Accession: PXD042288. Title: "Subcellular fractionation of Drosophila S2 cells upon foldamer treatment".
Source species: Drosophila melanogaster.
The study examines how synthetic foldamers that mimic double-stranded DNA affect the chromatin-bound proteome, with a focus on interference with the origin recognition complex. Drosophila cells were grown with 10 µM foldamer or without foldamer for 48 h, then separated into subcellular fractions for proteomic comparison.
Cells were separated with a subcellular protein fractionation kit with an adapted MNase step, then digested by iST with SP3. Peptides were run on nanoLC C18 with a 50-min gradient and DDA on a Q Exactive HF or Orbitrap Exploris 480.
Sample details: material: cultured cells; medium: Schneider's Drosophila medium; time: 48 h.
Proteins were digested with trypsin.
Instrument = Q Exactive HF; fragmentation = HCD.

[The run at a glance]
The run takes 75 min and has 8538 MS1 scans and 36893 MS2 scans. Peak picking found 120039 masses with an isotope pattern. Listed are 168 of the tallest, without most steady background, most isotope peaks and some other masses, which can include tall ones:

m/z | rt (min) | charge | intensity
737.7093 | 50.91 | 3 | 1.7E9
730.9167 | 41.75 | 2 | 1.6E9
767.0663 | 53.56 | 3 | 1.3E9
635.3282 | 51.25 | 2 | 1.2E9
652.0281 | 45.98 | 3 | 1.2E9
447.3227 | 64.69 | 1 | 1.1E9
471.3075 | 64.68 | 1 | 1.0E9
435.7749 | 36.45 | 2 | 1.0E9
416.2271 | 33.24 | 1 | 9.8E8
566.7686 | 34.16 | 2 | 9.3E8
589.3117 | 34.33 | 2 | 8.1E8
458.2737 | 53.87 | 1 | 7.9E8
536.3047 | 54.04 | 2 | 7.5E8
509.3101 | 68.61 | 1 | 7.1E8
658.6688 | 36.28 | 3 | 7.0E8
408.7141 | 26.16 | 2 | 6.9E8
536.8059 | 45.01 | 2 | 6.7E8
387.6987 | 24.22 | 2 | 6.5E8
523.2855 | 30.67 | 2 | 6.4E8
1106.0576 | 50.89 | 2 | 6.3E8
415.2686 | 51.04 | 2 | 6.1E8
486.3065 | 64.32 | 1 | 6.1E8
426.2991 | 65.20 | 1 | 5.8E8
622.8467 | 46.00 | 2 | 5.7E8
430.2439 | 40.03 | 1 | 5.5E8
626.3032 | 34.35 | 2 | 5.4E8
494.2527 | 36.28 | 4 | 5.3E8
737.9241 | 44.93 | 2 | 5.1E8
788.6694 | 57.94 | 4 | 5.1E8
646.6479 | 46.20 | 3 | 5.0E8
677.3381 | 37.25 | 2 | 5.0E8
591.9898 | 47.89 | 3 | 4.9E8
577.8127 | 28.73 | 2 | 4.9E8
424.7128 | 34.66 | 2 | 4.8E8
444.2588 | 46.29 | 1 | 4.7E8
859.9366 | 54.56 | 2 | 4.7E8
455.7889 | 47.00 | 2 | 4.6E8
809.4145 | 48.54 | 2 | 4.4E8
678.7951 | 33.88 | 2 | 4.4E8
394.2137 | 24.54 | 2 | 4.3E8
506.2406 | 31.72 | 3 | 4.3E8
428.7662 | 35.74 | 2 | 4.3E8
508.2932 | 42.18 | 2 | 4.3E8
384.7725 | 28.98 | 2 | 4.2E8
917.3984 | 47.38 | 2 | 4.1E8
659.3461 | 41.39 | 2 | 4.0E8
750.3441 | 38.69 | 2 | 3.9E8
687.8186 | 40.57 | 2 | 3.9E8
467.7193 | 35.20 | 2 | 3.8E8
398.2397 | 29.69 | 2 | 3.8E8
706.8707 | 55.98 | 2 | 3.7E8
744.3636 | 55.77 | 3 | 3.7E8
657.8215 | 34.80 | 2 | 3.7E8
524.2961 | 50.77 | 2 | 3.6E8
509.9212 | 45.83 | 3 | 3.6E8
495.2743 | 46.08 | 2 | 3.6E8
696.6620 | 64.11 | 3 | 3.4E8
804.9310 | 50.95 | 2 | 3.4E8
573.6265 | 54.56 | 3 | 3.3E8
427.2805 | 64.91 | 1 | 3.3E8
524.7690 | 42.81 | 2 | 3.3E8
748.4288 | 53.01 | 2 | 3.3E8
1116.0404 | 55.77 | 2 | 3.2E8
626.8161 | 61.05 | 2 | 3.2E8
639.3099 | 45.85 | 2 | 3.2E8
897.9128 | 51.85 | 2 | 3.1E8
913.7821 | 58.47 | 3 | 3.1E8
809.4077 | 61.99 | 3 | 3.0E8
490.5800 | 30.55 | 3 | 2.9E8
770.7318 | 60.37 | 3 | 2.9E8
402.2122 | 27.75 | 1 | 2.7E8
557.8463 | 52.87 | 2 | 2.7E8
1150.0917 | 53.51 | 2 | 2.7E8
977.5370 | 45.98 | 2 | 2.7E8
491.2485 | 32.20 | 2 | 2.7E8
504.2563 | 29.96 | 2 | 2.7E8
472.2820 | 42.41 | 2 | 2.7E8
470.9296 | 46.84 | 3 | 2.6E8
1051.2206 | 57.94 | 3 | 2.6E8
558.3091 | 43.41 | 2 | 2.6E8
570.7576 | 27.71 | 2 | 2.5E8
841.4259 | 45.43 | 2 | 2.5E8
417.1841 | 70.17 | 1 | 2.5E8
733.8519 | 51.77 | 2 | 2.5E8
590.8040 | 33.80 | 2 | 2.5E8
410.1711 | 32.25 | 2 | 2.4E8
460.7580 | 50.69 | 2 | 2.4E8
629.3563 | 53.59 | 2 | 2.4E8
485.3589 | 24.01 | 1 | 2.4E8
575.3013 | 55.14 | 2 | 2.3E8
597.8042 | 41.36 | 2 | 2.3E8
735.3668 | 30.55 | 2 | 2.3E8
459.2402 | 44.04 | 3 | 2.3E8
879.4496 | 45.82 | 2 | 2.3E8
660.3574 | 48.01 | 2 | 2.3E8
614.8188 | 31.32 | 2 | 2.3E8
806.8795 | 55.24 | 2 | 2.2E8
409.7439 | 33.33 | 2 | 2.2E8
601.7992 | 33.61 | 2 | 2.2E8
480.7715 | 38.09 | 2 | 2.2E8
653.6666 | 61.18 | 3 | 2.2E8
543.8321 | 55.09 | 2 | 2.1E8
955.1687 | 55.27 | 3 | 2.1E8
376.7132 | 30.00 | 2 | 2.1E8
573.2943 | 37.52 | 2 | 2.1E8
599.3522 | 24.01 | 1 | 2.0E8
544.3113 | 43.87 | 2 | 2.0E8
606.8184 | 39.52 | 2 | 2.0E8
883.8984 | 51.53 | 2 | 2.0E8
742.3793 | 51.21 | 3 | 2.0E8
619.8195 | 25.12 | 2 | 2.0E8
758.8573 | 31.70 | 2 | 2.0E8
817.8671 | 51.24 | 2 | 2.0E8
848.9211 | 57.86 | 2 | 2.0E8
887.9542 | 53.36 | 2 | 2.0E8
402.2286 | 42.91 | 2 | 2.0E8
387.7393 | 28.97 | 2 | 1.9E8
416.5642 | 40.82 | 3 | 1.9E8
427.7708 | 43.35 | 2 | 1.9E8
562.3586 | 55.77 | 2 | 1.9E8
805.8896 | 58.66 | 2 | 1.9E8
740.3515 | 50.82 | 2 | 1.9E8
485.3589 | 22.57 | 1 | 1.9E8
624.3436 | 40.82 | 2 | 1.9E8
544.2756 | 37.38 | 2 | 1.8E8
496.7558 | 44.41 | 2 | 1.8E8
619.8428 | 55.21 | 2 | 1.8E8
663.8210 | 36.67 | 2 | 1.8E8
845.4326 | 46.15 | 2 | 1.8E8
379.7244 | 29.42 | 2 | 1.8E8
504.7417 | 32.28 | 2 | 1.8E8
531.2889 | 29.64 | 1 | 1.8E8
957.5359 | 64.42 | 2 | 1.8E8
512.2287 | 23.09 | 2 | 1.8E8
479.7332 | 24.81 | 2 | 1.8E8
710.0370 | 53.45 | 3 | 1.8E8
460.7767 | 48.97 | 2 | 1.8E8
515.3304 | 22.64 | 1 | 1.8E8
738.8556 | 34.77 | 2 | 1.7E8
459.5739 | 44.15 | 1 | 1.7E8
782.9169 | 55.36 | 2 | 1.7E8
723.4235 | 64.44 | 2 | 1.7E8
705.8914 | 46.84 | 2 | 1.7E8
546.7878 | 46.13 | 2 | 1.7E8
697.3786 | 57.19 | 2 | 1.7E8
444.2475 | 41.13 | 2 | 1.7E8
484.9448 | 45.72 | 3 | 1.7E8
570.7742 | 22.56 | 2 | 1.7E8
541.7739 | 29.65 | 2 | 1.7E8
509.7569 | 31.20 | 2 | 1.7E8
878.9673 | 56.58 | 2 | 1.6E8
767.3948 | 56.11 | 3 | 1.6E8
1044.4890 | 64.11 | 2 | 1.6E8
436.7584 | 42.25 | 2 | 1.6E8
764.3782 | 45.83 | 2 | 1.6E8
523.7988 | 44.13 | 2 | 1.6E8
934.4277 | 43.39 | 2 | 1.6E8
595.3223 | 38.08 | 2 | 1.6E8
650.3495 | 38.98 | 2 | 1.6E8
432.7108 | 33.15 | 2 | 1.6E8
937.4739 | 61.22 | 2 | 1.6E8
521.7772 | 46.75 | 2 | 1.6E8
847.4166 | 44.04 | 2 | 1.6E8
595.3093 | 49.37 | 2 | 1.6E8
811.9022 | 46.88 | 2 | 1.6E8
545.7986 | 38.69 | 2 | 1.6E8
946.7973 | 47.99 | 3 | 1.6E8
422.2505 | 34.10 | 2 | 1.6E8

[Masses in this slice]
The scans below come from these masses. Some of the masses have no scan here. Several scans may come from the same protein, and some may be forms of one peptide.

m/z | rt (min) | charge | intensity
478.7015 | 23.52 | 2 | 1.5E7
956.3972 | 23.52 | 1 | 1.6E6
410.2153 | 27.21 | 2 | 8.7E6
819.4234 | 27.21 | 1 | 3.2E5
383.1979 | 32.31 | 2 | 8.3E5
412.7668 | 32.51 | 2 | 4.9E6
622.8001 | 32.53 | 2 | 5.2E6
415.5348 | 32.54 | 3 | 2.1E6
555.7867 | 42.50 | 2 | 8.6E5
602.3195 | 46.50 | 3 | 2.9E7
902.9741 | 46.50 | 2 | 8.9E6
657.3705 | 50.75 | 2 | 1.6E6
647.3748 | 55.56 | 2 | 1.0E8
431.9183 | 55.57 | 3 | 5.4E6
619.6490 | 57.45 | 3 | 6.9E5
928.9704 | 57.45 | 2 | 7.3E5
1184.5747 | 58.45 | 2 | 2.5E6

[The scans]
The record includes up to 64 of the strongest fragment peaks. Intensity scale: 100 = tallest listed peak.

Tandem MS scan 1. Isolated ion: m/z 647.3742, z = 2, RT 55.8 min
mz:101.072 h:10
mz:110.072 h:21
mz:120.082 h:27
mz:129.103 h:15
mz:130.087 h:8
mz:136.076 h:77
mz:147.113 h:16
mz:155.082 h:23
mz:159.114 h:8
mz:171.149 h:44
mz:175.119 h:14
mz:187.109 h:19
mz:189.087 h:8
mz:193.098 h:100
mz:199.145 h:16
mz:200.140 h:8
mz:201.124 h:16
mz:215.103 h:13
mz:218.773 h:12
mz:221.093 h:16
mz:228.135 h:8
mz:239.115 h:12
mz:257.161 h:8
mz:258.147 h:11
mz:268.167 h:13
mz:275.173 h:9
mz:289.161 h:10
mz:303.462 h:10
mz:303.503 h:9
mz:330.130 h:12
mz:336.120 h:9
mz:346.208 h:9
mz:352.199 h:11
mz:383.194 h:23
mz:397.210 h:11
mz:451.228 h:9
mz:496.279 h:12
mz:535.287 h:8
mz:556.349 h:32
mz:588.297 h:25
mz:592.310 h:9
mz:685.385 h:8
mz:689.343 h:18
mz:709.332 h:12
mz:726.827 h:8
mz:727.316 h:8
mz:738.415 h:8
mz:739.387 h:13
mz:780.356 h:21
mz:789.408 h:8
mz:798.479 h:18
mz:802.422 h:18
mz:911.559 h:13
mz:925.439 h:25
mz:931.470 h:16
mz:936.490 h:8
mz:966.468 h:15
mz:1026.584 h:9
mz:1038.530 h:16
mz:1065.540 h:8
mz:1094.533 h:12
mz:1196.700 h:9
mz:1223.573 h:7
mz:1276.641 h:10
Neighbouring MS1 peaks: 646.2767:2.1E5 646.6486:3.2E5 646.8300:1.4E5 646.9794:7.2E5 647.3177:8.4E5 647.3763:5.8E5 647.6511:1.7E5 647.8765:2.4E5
Peak assignments: 147.113 is y1+ +K, 275.173 is y2+ +Q, 346.208 is y3+ +A, 556.349 is y5+ +PI, 685.385 is y6+ +E, 798.479 is y7+ +L, 911.559 is y8+ +L, 1026.584 is y9+ +D, 1196.700 is y11+ +GL, 155.082 is b2+ +PG, 268.167 is b3+ +L, 383.194 is b4+ +D, 496.279 is b5+ +L, 738.415 is b7+ +LE, 129.103 is y1-H2O+, 130.087 is y1-NH3+, 257.161 is y2-H2O+, 258.147 is y2-NH3+, 101.072 is imm. Q
What it could be:
* PGLDLLEPIAQK (0.99)

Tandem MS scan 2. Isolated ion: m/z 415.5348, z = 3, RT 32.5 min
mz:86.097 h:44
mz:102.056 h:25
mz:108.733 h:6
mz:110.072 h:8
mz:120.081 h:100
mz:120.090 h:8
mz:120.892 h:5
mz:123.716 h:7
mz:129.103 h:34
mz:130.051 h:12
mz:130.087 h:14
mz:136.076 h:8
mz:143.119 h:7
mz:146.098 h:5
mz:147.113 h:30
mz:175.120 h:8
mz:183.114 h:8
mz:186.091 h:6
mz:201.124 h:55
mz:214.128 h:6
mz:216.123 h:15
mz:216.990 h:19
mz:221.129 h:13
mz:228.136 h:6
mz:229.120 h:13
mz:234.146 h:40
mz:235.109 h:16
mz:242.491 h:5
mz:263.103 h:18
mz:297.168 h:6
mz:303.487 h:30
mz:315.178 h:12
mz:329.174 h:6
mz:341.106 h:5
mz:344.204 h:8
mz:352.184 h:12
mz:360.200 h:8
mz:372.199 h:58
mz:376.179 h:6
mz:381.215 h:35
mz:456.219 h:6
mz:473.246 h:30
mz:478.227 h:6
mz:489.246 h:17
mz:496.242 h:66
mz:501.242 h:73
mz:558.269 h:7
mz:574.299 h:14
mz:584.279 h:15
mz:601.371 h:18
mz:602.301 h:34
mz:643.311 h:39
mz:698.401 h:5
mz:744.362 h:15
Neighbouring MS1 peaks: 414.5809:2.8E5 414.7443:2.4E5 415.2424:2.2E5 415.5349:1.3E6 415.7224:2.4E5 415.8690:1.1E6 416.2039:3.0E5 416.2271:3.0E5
Peak assignments: 147.113 is y1+ +K, 234.146 is y2+ +S, 381.215 is y3+ +F, 496.242 is y4+ +D, 643.311 is y5+ +F, 744.362 is y6+ +T, 214.128 is b2+ +RG, 315.178 is b3+ +T, 372.199 is b4+ +G, 501.242 is b5+ +E, 129.103 is y1-H2O+, 130.087 is y1-NH3+, 478.227 is y4-H2O+, 297.168 is b3-H2O+, 584.279 is b6-H2O+, 344.204 is a4+, 473.246 is a5+, 235.109 is internal FS, 263.103 is internal FD, 102.056 is imm. E, 120.081 is imm. F
What it could be:
* RGTGETFDFSK (0.99)

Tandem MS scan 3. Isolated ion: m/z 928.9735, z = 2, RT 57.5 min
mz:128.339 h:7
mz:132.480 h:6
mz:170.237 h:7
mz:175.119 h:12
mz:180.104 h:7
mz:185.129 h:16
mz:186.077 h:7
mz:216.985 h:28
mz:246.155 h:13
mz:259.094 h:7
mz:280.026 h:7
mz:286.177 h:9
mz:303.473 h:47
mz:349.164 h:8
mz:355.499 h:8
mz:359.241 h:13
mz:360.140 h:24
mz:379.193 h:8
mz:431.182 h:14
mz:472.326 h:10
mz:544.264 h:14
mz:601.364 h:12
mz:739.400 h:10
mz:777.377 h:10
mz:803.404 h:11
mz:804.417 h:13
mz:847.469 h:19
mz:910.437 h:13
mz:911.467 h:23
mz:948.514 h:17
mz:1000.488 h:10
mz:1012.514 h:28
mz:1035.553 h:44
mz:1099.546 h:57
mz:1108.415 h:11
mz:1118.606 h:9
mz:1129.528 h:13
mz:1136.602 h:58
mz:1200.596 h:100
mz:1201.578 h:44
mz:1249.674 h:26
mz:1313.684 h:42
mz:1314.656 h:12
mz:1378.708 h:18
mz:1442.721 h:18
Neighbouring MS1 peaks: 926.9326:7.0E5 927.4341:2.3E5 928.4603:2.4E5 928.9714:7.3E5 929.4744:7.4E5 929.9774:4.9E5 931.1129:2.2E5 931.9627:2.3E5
Peak assignments: 175.119 is y1+ +R, 246.155 is y2+ +A, 359.241 is y3+ +I, 472.326 is y4+ +I, 601.364 is y5+ +E, 911.467 is y7+ +YM[Oxidation], 1012.514 is y8+ +T, 1099.546 is y9+ +S, 1200.596 is y10+ +T, 1313.684 is y11+ +L, 1442.721 is y12+ +E, 185.129 is b2+ +IA, 286.177 is b3+ +T, 544.264 is b5+ +EE, 847.469 is y7-CH4SO+, 948.514 is y8-CH4SO+, 1035.553 is y9-CH4SO+, 1136.602 is y10-CH4SO+, 1249.674 is y11-CH4SO+, 777.377 is y13-H2O++, 259.094 is internal EE, 360.140 is internal TEE
What it could be:
* IATEELTSTYM[Oxidation]EIIAR (0.99)

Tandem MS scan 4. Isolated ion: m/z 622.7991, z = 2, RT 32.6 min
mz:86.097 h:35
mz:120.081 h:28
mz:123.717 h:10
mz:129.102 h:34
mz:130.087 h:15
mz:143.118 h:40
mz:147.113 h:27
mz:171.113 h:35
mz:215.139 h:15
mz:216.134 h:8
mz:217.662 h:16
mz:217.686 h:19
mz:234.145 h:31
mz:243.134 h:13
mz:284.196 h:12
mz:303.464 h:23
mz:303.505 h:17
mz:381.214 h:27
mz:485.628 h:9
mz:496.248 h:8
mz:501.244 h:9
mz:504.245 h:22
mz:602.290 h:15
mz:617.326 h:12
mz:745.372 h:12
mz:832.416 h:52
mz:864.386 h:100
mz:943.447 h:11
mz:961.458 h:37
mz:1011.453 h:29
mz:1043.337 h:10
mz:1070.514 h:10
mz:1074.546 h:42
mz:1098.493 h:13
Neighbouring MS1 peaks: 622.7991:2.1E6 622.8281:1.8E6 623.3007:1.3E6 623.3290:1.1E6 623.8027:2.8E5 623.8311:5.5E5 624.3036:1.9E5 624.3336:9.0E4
The same neutral mass as scan 2, in a different charge state and at about the same time. The peaks in common include scan 2's b5+, y1+, y2+ and y3+.
Peak assignments: 147.113 is y1+ +K, 234.145 is y2+ +S, 381.214 is y3+ +F, 501.244 is b5+, 602.290 is b6+ +T, 864.386 is b8+ +FD, 1011.453 is b9+ +F, 1098.493 is b10+ +S, 129.102 is y1-H2O+, 130.087 is y1-NH3+, 216.134 is y2-H2O+, 120.081 is imm. F
What it could be:
* RGTGETFDFSK (0.99)
Looks chimeric with: AVLESQLNENK, 2+, precursor 622.83. Ions: 171.113 is b2+, 284.196 is b3+, 504.245 is y4+, 617.326 is y5+, 832.416 is y7+, 961.458 is y8+, 1074.546 is y9+

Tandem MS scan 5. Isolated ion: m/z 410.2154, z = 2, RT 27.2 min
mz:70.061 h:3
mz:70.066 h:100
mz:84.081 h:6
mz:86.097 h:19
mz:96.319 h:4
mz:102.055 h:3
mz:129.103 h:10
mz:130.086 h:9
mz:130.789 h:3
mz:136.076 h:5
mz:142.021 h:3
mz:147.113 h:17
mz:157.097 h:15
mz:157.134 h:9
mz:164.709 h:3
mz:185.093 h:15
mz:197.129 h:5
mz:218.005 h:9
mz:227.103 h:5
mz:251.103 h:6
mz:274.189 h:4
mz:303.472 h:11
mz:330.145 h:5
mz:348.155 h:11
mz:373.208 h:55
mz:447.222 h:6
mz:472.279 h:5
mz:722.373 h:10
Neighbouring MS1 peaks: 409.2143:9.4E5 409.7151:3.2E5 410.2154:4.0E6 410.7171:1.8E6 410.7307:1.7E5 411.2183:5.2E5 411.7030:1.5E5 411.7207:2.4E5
Peak assignments: 147.113 is y1+ +K, 373.208 is y3+ +PE, 472.279 is y4+ +V, 722.373 is y6+ +SY, 185.093 is b2+ +PS, 348.155 is b3+ +Y, 447.222 is b4+ +V, 129.103 is y1-H2O+, 130.086 is y1-NH3+, 330.145 is b3-H2O+, 157.097 is a2+, 197.129 is internal VP, 227.103 is internal PE, 251.103 is internal SY, 70.066 is imm. P, 84.081 is imm. K-NH3, 102.055 is imm. E, 136.076 is imm. Y
What it could be:
* PSYVPEK (0.98)

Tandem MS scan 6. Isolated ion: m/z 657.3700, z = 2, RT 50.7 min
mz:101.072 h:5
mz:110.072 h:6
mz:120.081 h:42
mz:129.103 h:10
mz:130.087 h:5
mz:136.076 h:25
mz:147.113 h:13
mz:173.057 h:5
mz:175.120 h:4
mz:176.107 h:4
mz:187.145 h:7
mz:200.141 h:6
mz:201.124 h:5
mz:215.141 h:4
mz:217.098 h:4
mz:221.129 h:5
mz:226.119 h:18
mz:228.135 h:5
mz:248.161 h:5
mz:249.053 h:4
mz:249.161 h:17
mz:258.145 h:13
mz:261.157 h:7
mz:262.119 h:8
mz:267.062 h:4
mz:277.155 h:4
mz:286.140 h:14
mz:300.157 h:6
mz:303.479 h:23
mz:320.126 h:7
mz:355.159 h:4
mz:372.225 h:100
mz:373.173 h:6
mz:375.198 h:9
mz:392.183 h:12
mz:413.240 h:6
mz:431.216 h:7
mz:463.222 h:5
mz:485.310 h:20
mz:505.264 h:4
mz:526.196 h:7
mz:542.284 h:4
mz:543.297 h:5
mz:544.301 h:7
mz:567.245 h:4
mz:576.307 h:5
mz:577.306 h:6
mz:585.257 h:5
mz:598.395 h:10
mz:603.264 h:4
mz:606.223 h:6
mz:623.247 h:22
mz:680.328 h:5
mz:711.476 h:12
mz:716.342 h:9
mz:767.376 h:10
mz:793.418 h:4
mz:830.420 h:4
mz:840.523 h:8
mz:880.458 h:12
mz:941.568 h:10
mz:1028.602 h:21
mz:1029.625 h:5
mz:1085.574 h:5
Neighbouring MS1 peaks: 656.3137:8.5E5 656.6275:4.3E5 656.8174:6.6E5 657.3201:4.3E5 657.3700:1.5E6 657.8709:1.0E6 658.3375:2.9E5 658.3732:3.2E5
Peak assignments: 147.113 is y1+ +K, 372.225 is y3+ +PQ, 485.310 is y4+ +I, 598.395 is y5+ +I, 711.476 is y6+ +I, 840.523 is y7+ +Q[Deamidated], 941.568 is y8+ +T, 1028.602 is y9+ +S, 173.057 is b2+ +DG, 286.140 is b3+ +L, 373.173 is b4+ +S, 603.264 is b6+ +TQ[Deamidated], 716.342 is b7+ +I, 129.103 is y1-H2O+, 130.087 is y1-NH3+, 355.159 is b4-H2O+, 585.257 is b6-H2O+, 258.145 is a3+, 431.216 is internal LSTQ[Deamidated], 101.072 is imm. Q
What it could be:
* DGLSTQ[Deamidated]IIIPQK (0.99)

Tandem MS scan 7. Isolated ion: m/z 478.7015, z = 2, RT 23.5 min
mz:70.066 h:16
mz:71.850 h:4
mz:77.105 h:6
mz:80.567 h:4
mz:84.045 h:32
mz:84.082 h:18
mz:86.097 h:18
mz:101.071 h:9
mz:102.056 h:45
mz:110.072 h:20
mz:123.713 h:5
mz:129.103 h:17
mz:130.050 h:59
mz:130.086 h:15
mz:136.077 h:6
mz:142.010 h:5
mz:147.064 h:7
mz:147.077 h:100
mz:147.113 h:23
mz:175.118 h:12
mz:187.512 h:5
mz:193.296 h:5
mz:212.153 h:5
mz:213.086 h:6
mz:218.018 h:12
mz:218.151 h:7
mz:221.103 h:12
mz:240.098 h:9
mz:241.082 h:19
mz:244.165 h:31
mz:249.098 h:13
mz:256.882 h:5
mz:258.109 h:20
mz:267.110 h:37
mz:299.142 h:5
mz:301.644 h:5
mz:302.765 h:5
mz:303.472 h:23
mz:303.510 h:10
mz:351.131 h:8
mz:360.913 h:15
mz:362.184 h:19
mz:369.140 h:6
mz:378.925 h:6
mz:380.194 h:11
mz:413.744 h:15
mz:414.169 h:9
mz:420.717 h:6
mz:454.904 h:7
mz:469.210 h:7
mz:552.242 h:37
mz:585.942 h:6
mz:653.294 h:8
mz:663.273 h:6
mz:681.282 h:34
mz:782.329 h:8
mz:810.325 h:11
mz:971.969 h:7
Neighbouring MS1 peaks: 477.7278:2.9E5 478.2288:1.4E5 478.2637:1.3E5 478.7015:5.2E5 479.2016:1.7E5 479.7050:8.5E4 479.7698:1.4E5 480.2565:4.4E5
Peak assignments: 147.077 is y1+ +Q, 267.110 is b2+ +HE, 380.194 is b3+ +L, 552.242 is b5+ +GD, 681.282 is b6+ +E, 810.325 is b7+ +E, 130.050 is y1-NH3+, 258.109 is y2-H2O+, 249.098 is b2-H2O+, 362.184 is b3-H2O+, 663.273 is b6-H2O+, 653.294 is a6+, 782.329 is a7+, 84.045 is imm. E-H2O, 86.097 is imm. L/I, 101.071 is imm. Q, 102.056 is imm. E, 110.072 is imm. H
What it could be:
* HELGDEEQ (0.98)

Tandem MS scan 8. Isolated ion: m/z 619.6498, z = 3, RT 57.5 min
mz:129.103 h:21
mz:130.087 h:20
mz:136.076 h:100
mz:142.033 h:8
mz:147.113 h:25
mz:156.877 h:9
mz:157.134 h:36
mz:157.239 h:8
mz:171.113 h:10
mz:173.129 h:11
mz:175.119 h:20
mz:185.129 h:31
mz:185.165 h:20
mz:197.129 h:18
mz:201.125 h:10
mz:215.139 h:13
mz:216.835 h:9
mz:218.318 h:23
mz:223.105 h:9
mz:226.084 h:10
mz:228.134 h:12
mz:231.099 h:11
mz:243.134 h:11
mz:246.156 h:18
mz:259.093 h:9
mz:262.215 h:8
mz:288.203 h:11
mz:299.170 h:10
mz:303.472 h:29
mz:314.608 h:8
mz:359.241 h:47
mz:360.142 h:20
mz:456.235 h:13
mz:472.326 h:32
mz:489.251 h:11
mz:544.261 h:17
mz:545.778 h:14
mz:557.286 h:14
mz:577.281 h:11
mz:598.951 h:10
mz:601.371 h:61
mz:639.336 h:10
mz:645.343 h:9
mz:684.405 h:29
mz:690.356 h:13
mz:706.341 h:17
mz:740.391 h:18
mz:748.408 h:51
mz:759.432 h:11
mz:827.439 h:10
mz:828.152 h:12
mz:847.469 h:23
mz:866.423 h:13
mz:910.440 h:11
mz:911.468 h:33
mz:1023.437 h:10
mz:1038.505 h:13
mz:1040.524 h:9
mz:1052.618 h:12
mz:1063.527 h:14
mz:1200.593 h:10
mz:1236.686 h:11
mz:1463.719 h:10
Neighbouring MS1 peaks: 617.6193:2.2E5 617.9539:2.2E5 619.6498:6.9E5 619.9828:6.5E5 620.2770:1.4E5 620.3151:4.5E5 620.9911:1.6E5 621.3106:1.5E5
Same neutral mass as scan 3, at another charge and at about the same time. The peaks in common include scan 3's b5+, y1+, y2+, y3+, y4+, y5+, y7+ and y10+.
Peak assignments: 175.119 is y1+ +R, 246.156 is y2+ +A, 359.241 is y3+ +I, 472.326 is y4+ +I, 601.371 is y5+ +E, 748.408 is y6+ +M[Oxidation], 911.468 is y7+ +Y, 456.235 is y7++, 1200.593 is y10+ +TST, 185.129 is b2+ +IA, 544.261 is b5+ +TEE, 684.405 is y6-CH4SO+, 847.469 is y7-CH4SO+, 639.336 is b6-H2O+, 740.391 is b7-H2O+, 157.134 is a2+, 197.129 is internal LT-H2O, 215.139 is internal LT, 231.099 is internal TE, 243.134 is internal EL, 259.093 is internal EE, 360.142 is internal TEE, 136.076 is imm. Y
What it could be:
* IATEELTSTYM[Oxidation]EIIAR (0.99)

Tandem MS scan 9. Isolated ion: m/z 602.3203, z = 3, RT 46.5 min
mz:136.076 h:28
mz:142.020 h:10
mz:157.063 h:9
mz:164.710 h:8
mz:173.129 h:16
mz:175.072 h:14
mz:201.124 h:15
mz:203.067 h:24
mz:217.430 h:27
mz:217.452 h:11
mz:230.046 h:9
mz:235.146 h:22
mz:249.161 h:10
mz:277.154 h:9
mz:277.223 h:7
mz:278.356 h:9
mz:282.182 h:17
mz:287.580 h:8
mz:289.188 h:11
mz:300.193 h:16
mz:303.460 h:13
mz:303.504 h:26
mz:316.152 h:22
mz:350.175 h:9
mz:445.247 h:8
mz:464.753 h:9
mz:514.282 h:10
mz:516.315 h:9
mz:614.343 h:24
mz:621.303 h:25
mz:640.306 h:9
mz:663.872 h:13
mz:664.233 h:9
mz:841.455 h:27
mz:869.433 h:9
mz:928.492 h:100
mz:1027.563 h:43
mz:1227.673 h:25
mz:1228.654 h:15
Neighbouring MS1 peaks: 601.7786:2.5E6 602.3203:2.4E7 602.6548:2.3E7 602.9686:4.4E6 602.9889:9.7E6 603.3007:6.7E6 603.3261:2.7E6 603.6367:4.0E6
Peak assignments: 289.188 is y3+ +AAK, 516.315 is y5+ +QV, 841.455 is y8+ +STH, 928.492 is y9+ +S, 464.753 is y9++, 1027.563 is y10+ +V, 514.282 is y10++, 1227.673 is y12+ +SL, 614.343 is y12++, 663.872 is y13++ +V, 203.067 is b2+ +SD, 316.152 is b3+ +I, 201.124 is y2-NH3+, 175.072 is a2+, 249.161 is internal IY-CO, 277.154 is internal IY, 282.182 is internal VSL-H2O, 300.193 is internal VSL, 350.175 is internal YVS, 136.076 is imm. Y
What it could be:
* SDIYVSLVSSTHQVAAK (0.99)

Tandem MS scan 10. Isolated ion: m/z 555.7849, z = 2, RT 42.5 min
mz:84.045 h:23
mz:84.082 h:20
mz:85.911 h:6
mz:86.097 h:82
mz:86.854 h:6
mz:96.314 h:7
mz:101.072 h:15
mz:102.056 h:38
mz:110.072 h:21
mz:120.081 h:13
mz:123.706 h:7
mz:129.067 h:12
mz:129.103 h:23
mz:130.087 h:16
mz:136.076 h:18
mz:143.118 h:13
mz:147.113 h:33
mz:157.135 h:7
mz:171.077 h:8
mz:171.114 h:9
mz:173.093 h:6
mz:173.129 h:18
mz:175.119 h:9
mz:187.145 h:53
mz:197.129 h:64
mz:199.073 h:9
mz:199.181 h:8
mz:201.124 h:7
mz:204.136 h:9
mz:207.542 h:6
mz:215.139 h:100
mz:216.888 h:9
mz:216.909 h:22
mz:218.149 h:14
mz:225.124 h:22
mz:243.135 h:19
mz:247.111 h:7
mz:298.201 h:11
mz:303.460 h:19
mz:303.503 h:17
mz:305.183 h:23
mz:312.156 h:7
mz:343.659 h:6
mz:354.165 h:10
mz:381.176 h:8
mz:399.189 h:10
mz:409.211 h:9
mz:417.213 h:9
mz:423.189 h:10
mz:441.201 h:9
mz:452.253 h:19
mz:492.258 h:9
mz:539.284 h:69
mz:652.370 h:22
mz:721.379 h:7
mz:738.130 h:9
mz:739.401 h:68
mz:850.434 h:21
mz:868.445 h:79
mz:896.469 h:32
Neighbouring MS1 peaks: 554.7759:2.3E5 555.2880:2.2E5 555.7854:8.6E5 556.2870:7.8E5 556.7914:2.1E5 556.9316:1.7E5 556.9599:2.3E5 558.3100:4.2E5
Peak assignments: 147.113 is y1+ +K, 218.149 is y2+ +A, 305.183 is y3+ +S, 452.253 is y4+ +F, 539.284 is y5+ +S, 652.370 is y6+ +L, 739.401 is y7+ +S, 868.445 is y8+ +E, 243.135 is b2+ +EI, 129.103 is y1-H2O+, 130.087 is y1-NH3+, 201.124 is y2-NH3+, 850.434 is y8-H2O+, 225.124 is b2-H2O+, 354.165 is b3-H2O+, 441.201 is b4-H2O+, 102.056 is a1+, 215.139 is a2+, 84.045 is imm. E-H2O, 84.082 is imm. K-NH3, 86.097 is imm. L/I, 120.081 is imm. F
What it could be:
* EIESLSFSAK (0.90)

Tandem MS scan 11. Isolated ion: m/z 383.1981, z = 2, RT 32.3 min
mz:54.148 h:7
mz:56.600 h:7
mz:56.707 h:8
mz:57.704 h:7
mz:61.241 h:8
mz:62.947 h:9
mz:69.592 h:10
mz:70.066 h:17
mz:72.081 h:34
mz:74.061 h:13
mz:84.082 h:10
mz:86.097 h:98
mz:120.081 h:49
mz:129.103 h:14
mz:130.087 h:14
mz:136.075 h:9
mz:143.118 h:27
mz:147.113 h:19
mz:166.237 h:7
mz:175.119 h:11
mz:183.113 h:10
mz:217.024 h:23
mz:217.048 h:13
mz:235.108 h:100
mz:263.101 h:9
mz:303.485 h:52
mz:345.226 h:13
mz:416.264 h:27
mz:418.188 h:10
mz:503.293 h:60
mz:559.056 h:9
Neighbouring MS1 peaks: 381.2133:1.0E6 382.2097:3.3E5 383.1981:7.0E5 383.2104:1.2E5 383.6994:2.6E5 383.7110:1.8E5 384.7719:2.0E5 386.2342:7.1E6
Peak assignments: 175.119 is y1+ +R, 345.226 is y3+ +AV, 416.264 is y4+ +A, 503.293 is y5+ +S, 263.101 is b2+ +DF, 235.108 is a2+, 72.081 is imm. V, 120.081 is imm. F
What it could be:
* DFSAAVR (0.95)

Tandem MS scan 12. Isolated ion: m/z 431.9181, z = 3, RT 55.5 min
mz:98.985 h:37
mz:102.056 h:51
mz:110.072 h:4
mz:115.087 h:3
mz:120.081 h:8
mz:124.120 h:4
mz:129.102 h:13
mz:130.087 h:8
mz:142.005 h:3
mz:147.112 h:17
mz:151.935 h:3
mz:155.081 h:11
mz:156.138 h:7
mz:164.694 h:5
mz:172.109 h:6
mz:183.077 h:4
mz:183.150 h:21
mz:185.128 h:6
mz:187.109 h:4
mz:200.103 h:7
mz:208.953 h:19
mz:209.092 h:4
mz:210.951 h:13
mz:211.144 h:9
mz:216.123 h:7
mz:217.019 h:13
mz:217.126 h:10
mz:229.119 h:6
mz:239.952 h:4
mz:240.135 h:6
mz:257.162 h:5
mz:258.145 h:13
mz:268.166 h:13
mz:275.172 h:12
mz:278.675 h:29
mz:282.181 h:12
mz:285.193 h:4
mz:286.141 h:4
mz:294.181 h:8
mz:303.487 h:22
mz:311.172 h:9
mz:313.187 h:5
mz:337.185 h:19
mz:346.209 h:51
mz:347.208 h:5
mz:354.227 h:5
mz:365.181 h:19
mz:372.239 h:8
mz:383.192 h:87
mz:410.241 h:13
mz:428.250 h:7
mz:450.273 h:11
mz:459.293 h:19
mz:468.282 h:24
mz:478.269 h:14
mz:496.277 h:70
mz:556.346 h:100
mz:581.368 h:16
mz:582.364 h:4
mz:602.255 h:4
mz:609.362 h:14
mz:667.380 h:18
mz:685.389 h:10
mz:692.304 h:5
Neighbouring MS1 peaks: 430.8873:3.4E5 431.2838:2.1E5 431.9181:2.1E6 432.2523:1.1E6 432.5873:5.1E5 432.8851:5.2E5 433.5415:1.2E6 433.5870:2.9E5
The same neutral mass as scan 1, in a different charge state and at about the same time. Recurring here: scan 1's b3+, b4+, b5+, y1+, y2+, y3+, y5+ and y6+.
Peak assignments: 147.112 is y1+ +K, 275.172 is y2+ +Q, 346.209 is y3+ +A, 459.293 is y4+ +I, 556.346 is y5+ +P, 278.675 is y5++, 685.389 is y6+ +E, 155.081 is b2+ +PG, 268.166 is b3+ +L, 383.192 is b4+ +D, 496.277 is b5+ +L, 609.362 is b6+ +L, 129.102 is y1-H2O+, 130.087 is y1-NH3+, 257.162 is y2-H2O+, 258.145 is y2-NH3+, 667.380 is y6-H2O+, 365.181 is b4-H2O+, 478.269 is b5-H2O+, 468.282 is a5+, 581.368 is a6+, 172.109 is internal AQ-CO, 183.150 is internal PI-CO, 185.128 is internal IA, 200.103 is internal AQ, 211.144 is internal PI, 229.119 is internal LD, 282.181 is internal PIA, 286.141 is internal GLD, 313.187 is internal IAQ, 410.241 is internal PIAQ, 102.056 is imm. E
What it could be:
* PGLDLLEPIAQK (0.99)

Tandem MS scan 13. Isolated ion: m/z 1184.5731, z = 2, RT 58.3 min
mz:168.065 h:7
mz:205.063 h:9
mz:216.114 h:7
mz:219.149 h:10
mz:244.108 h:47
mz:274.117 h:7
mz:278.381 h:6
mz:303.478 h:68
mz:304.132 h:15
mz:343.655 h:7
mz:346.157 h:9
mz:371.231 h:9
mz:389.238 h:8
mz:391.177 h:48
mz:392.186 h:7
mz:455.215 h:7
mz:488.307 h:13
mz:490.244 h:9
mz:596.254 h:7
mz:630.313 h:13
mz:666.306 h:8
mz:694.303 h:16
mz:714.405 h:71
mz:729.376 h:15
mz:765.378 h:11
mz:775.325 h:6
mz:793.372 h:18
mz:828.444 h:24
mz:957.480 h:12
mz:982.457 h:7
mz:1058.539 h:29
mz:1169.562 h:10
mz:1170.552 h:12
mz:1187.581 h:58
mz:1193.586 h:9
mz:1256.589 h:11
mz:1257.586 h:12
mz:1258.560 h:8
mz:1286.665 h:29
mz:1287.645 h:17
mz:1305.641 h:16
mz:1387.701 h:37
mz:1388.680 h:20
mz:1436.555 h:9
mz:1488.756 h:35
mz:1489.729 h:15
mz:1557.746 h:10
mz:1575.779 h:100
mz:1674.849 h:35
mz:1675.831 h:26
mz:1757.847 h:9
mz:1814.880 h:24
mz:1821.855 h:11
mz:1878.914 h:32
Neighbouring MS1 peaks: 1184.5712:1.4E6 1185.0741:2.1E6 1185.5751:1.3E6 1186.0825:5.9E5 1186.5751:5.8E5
Peak assignments: 389.238 is y3+ +EIK, 488.307 is y4+ +V, 714.405 is y6+ +PE, 828.444 is y7+ +N, 957.480 is y8+ +E, 1058.539 is y9+ +T, 1187.581 is y10+ +E, 1286.665 is y11+ +V, 1387.701 is y12+ +T, 1488.756 is y13+ +T, 1575.779 is y14+ +S, 1674.849 is y15+ +V, 1821.855 is y16+ +M[Oxidation], 1878.914 is y17+ +G, 244.108 is b2+ +GW, 391.177 is b3+ +F, 490.244 is b4+ +V, 694.303 is b6+ +GM[Oxidation], 793.372 is b7+ +V, 371.231 is y3-H2O+, 1169.562 is y10-H2O+, 1170.552 is y10-NH3+, 1557.746 is y14-H2O+, 729.376 is b7-CH4SO+, 216.114 is a2+, 666.306 is a6+, 765.378 is a7+, 205.063 is internal GM[Oxidation], 304.132 is internal VGM[Oxidation], 455.215 is internal PEVE
What it could be:
* GWFVGM[Oxidation]VSTTVETENPEVEIK (0.99)

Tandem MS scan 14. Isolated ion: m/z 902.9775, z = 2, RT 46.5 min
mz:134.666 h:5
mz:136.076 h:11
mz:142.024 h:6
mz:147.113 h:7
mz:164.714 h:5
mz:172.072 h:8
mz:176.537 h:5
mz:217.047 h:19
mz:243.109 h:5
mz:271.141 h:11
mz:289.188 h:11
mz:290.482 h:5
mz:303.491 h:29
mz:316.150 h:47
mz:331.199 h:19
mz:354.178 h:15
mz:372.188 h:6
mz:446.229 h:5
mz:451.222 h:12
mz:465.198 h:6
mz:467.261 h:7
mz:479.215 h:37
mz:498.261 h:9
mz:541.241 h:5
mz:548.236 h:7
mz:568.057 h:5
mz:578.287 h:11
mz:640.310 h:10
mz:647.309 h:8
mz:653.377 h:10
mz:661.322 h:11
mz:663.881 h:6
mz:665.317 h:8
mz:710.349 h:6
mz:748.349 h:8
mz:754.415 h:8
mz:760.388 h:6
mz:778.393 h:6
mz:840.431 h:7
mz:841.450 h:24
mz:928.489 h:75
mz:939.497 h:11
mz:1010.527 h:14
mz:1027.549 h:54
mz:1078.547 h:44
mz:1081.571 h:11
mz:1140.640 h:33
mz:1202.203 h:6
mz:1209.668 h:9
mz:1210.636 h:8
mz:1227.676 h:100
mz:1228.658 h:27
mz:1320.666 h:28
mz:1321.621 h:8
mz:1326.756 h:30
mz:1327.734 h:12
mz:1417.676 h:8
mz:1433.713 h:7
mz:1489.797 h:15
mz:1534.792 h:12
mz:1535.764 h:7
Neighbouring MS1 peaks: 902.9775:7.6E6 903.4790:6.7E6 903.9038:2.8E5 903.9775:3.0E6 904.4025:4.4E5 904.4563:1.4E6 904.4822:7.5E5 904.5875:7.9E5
The same neutral mass as scan 9, at another charge and at about the same time. Recurring here: that scan's b3+, y3+, y8+, y9+, y10+, y12+ and y13++.
Peak assignments: 147.113 is y1+ +K, 289.188 is y3+ +AA, 653.377 is y6+ +HQV, 754.415 is y7+ +T, 841.450 is y8+ +S, 928.489 is y9+ +S, 1027.549 is y10+ +V, 1140.640 is y11+ +L, 1227.676 is y12+ +S, 1326.756 is y13+ +V, 663.881 is y13++, 1489.797 is y14+ +Y, 316.150 is b3+ +SDI, 479.215 is b4+ +Y, 578.287 is b5+ +V, 665.317 is b6+ +S, 778.393 is b7+ +L, 1417.676 is b13+, 1010.527 is y10-NH3+, 1209.668 is y12-H2O+, 1210.636 is y12-NH3+, 647.309 is b6-H2O+, 760.388 is b7-H2O+, 451.222 is a4+, 136.076 is imm. Y
What it could be:
* SDIYVSLVSSTHQVAAK (0.99)
Looks chimeric with: NGVTINQPTSFTVDPSK, 2+, precursor 902.96. Ions: 172.072 is b2+, 271.141 is b3+, 331.199 is y3+, 372.188 is b4+, 446.229 is y4+, 1078.547 is y10+

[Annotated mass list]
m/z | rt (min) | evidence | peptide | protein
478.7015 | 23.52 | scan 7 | HELGDEEQ | Gdi
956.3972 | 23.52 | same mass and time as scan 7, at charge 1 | HELGDEEQ | Gdi
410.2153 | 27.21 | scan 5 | PSYVPEK | Gdi
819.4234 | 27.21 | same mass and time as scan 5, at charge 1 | PSYVPEK | Gdi
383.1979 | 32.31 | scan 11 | DFSAAVR | Acyl-coenzyme A oxidase (Q95TH0)
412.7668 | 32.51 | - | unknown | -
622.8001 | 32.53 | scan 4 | RGTGETFDFSK | Gdi
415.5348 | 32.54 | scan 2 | RGTGETFDFSK | Gdi
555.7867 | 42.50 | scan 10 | EIESLSFSAK | Acyl-coenzyme A oxidase (Q95TH0)
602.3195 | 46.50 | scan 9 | SDIYVSLVSSTHQVAAK | Gdi
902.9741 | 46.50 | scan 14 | SDIYVSLVSSTHQVAAK | Gdi
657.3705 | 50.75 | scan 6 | DGLSTQ[Deamidated]IIIPQK | Gdi
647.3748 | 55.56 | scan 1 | PGLDLLEPIAQK | Gdi
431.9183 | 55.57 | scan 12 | PGLDLLEPIAQK | Gdi
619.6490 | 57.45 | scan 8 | IATEELTSTYM[Oxidation]EIIAR | Acyl-coenzyme A oxidase (Q95TH0)
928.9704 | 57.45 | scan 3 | IATEELTSTYM[Oxidation]EIIAR | Acyl-coenzyme A oxidase (Q95TH0)
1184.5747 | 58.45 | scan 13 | GWFVGM[Oxidation]VSTTVETENPEVEIK | Gdi

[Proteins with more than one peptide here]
- Scans 1, 2, 4, 5, 6, 7, 9, 12, 13 and 14: 7 peptides of Rab GDP dissociation inhibitor (Gdi, Q9VLB7). These scans cover residues 284-290, 313-324, 330-379, 423-433 and 436-443 of its 443 residues.
- Scans 3, 8, 10 and 11: 3 peptides of Acyl-coenzyme A oxidase (CG17544, Q95TH0). These scans cover residues 90-99, 369-384 and 615-621 of its 693 residues.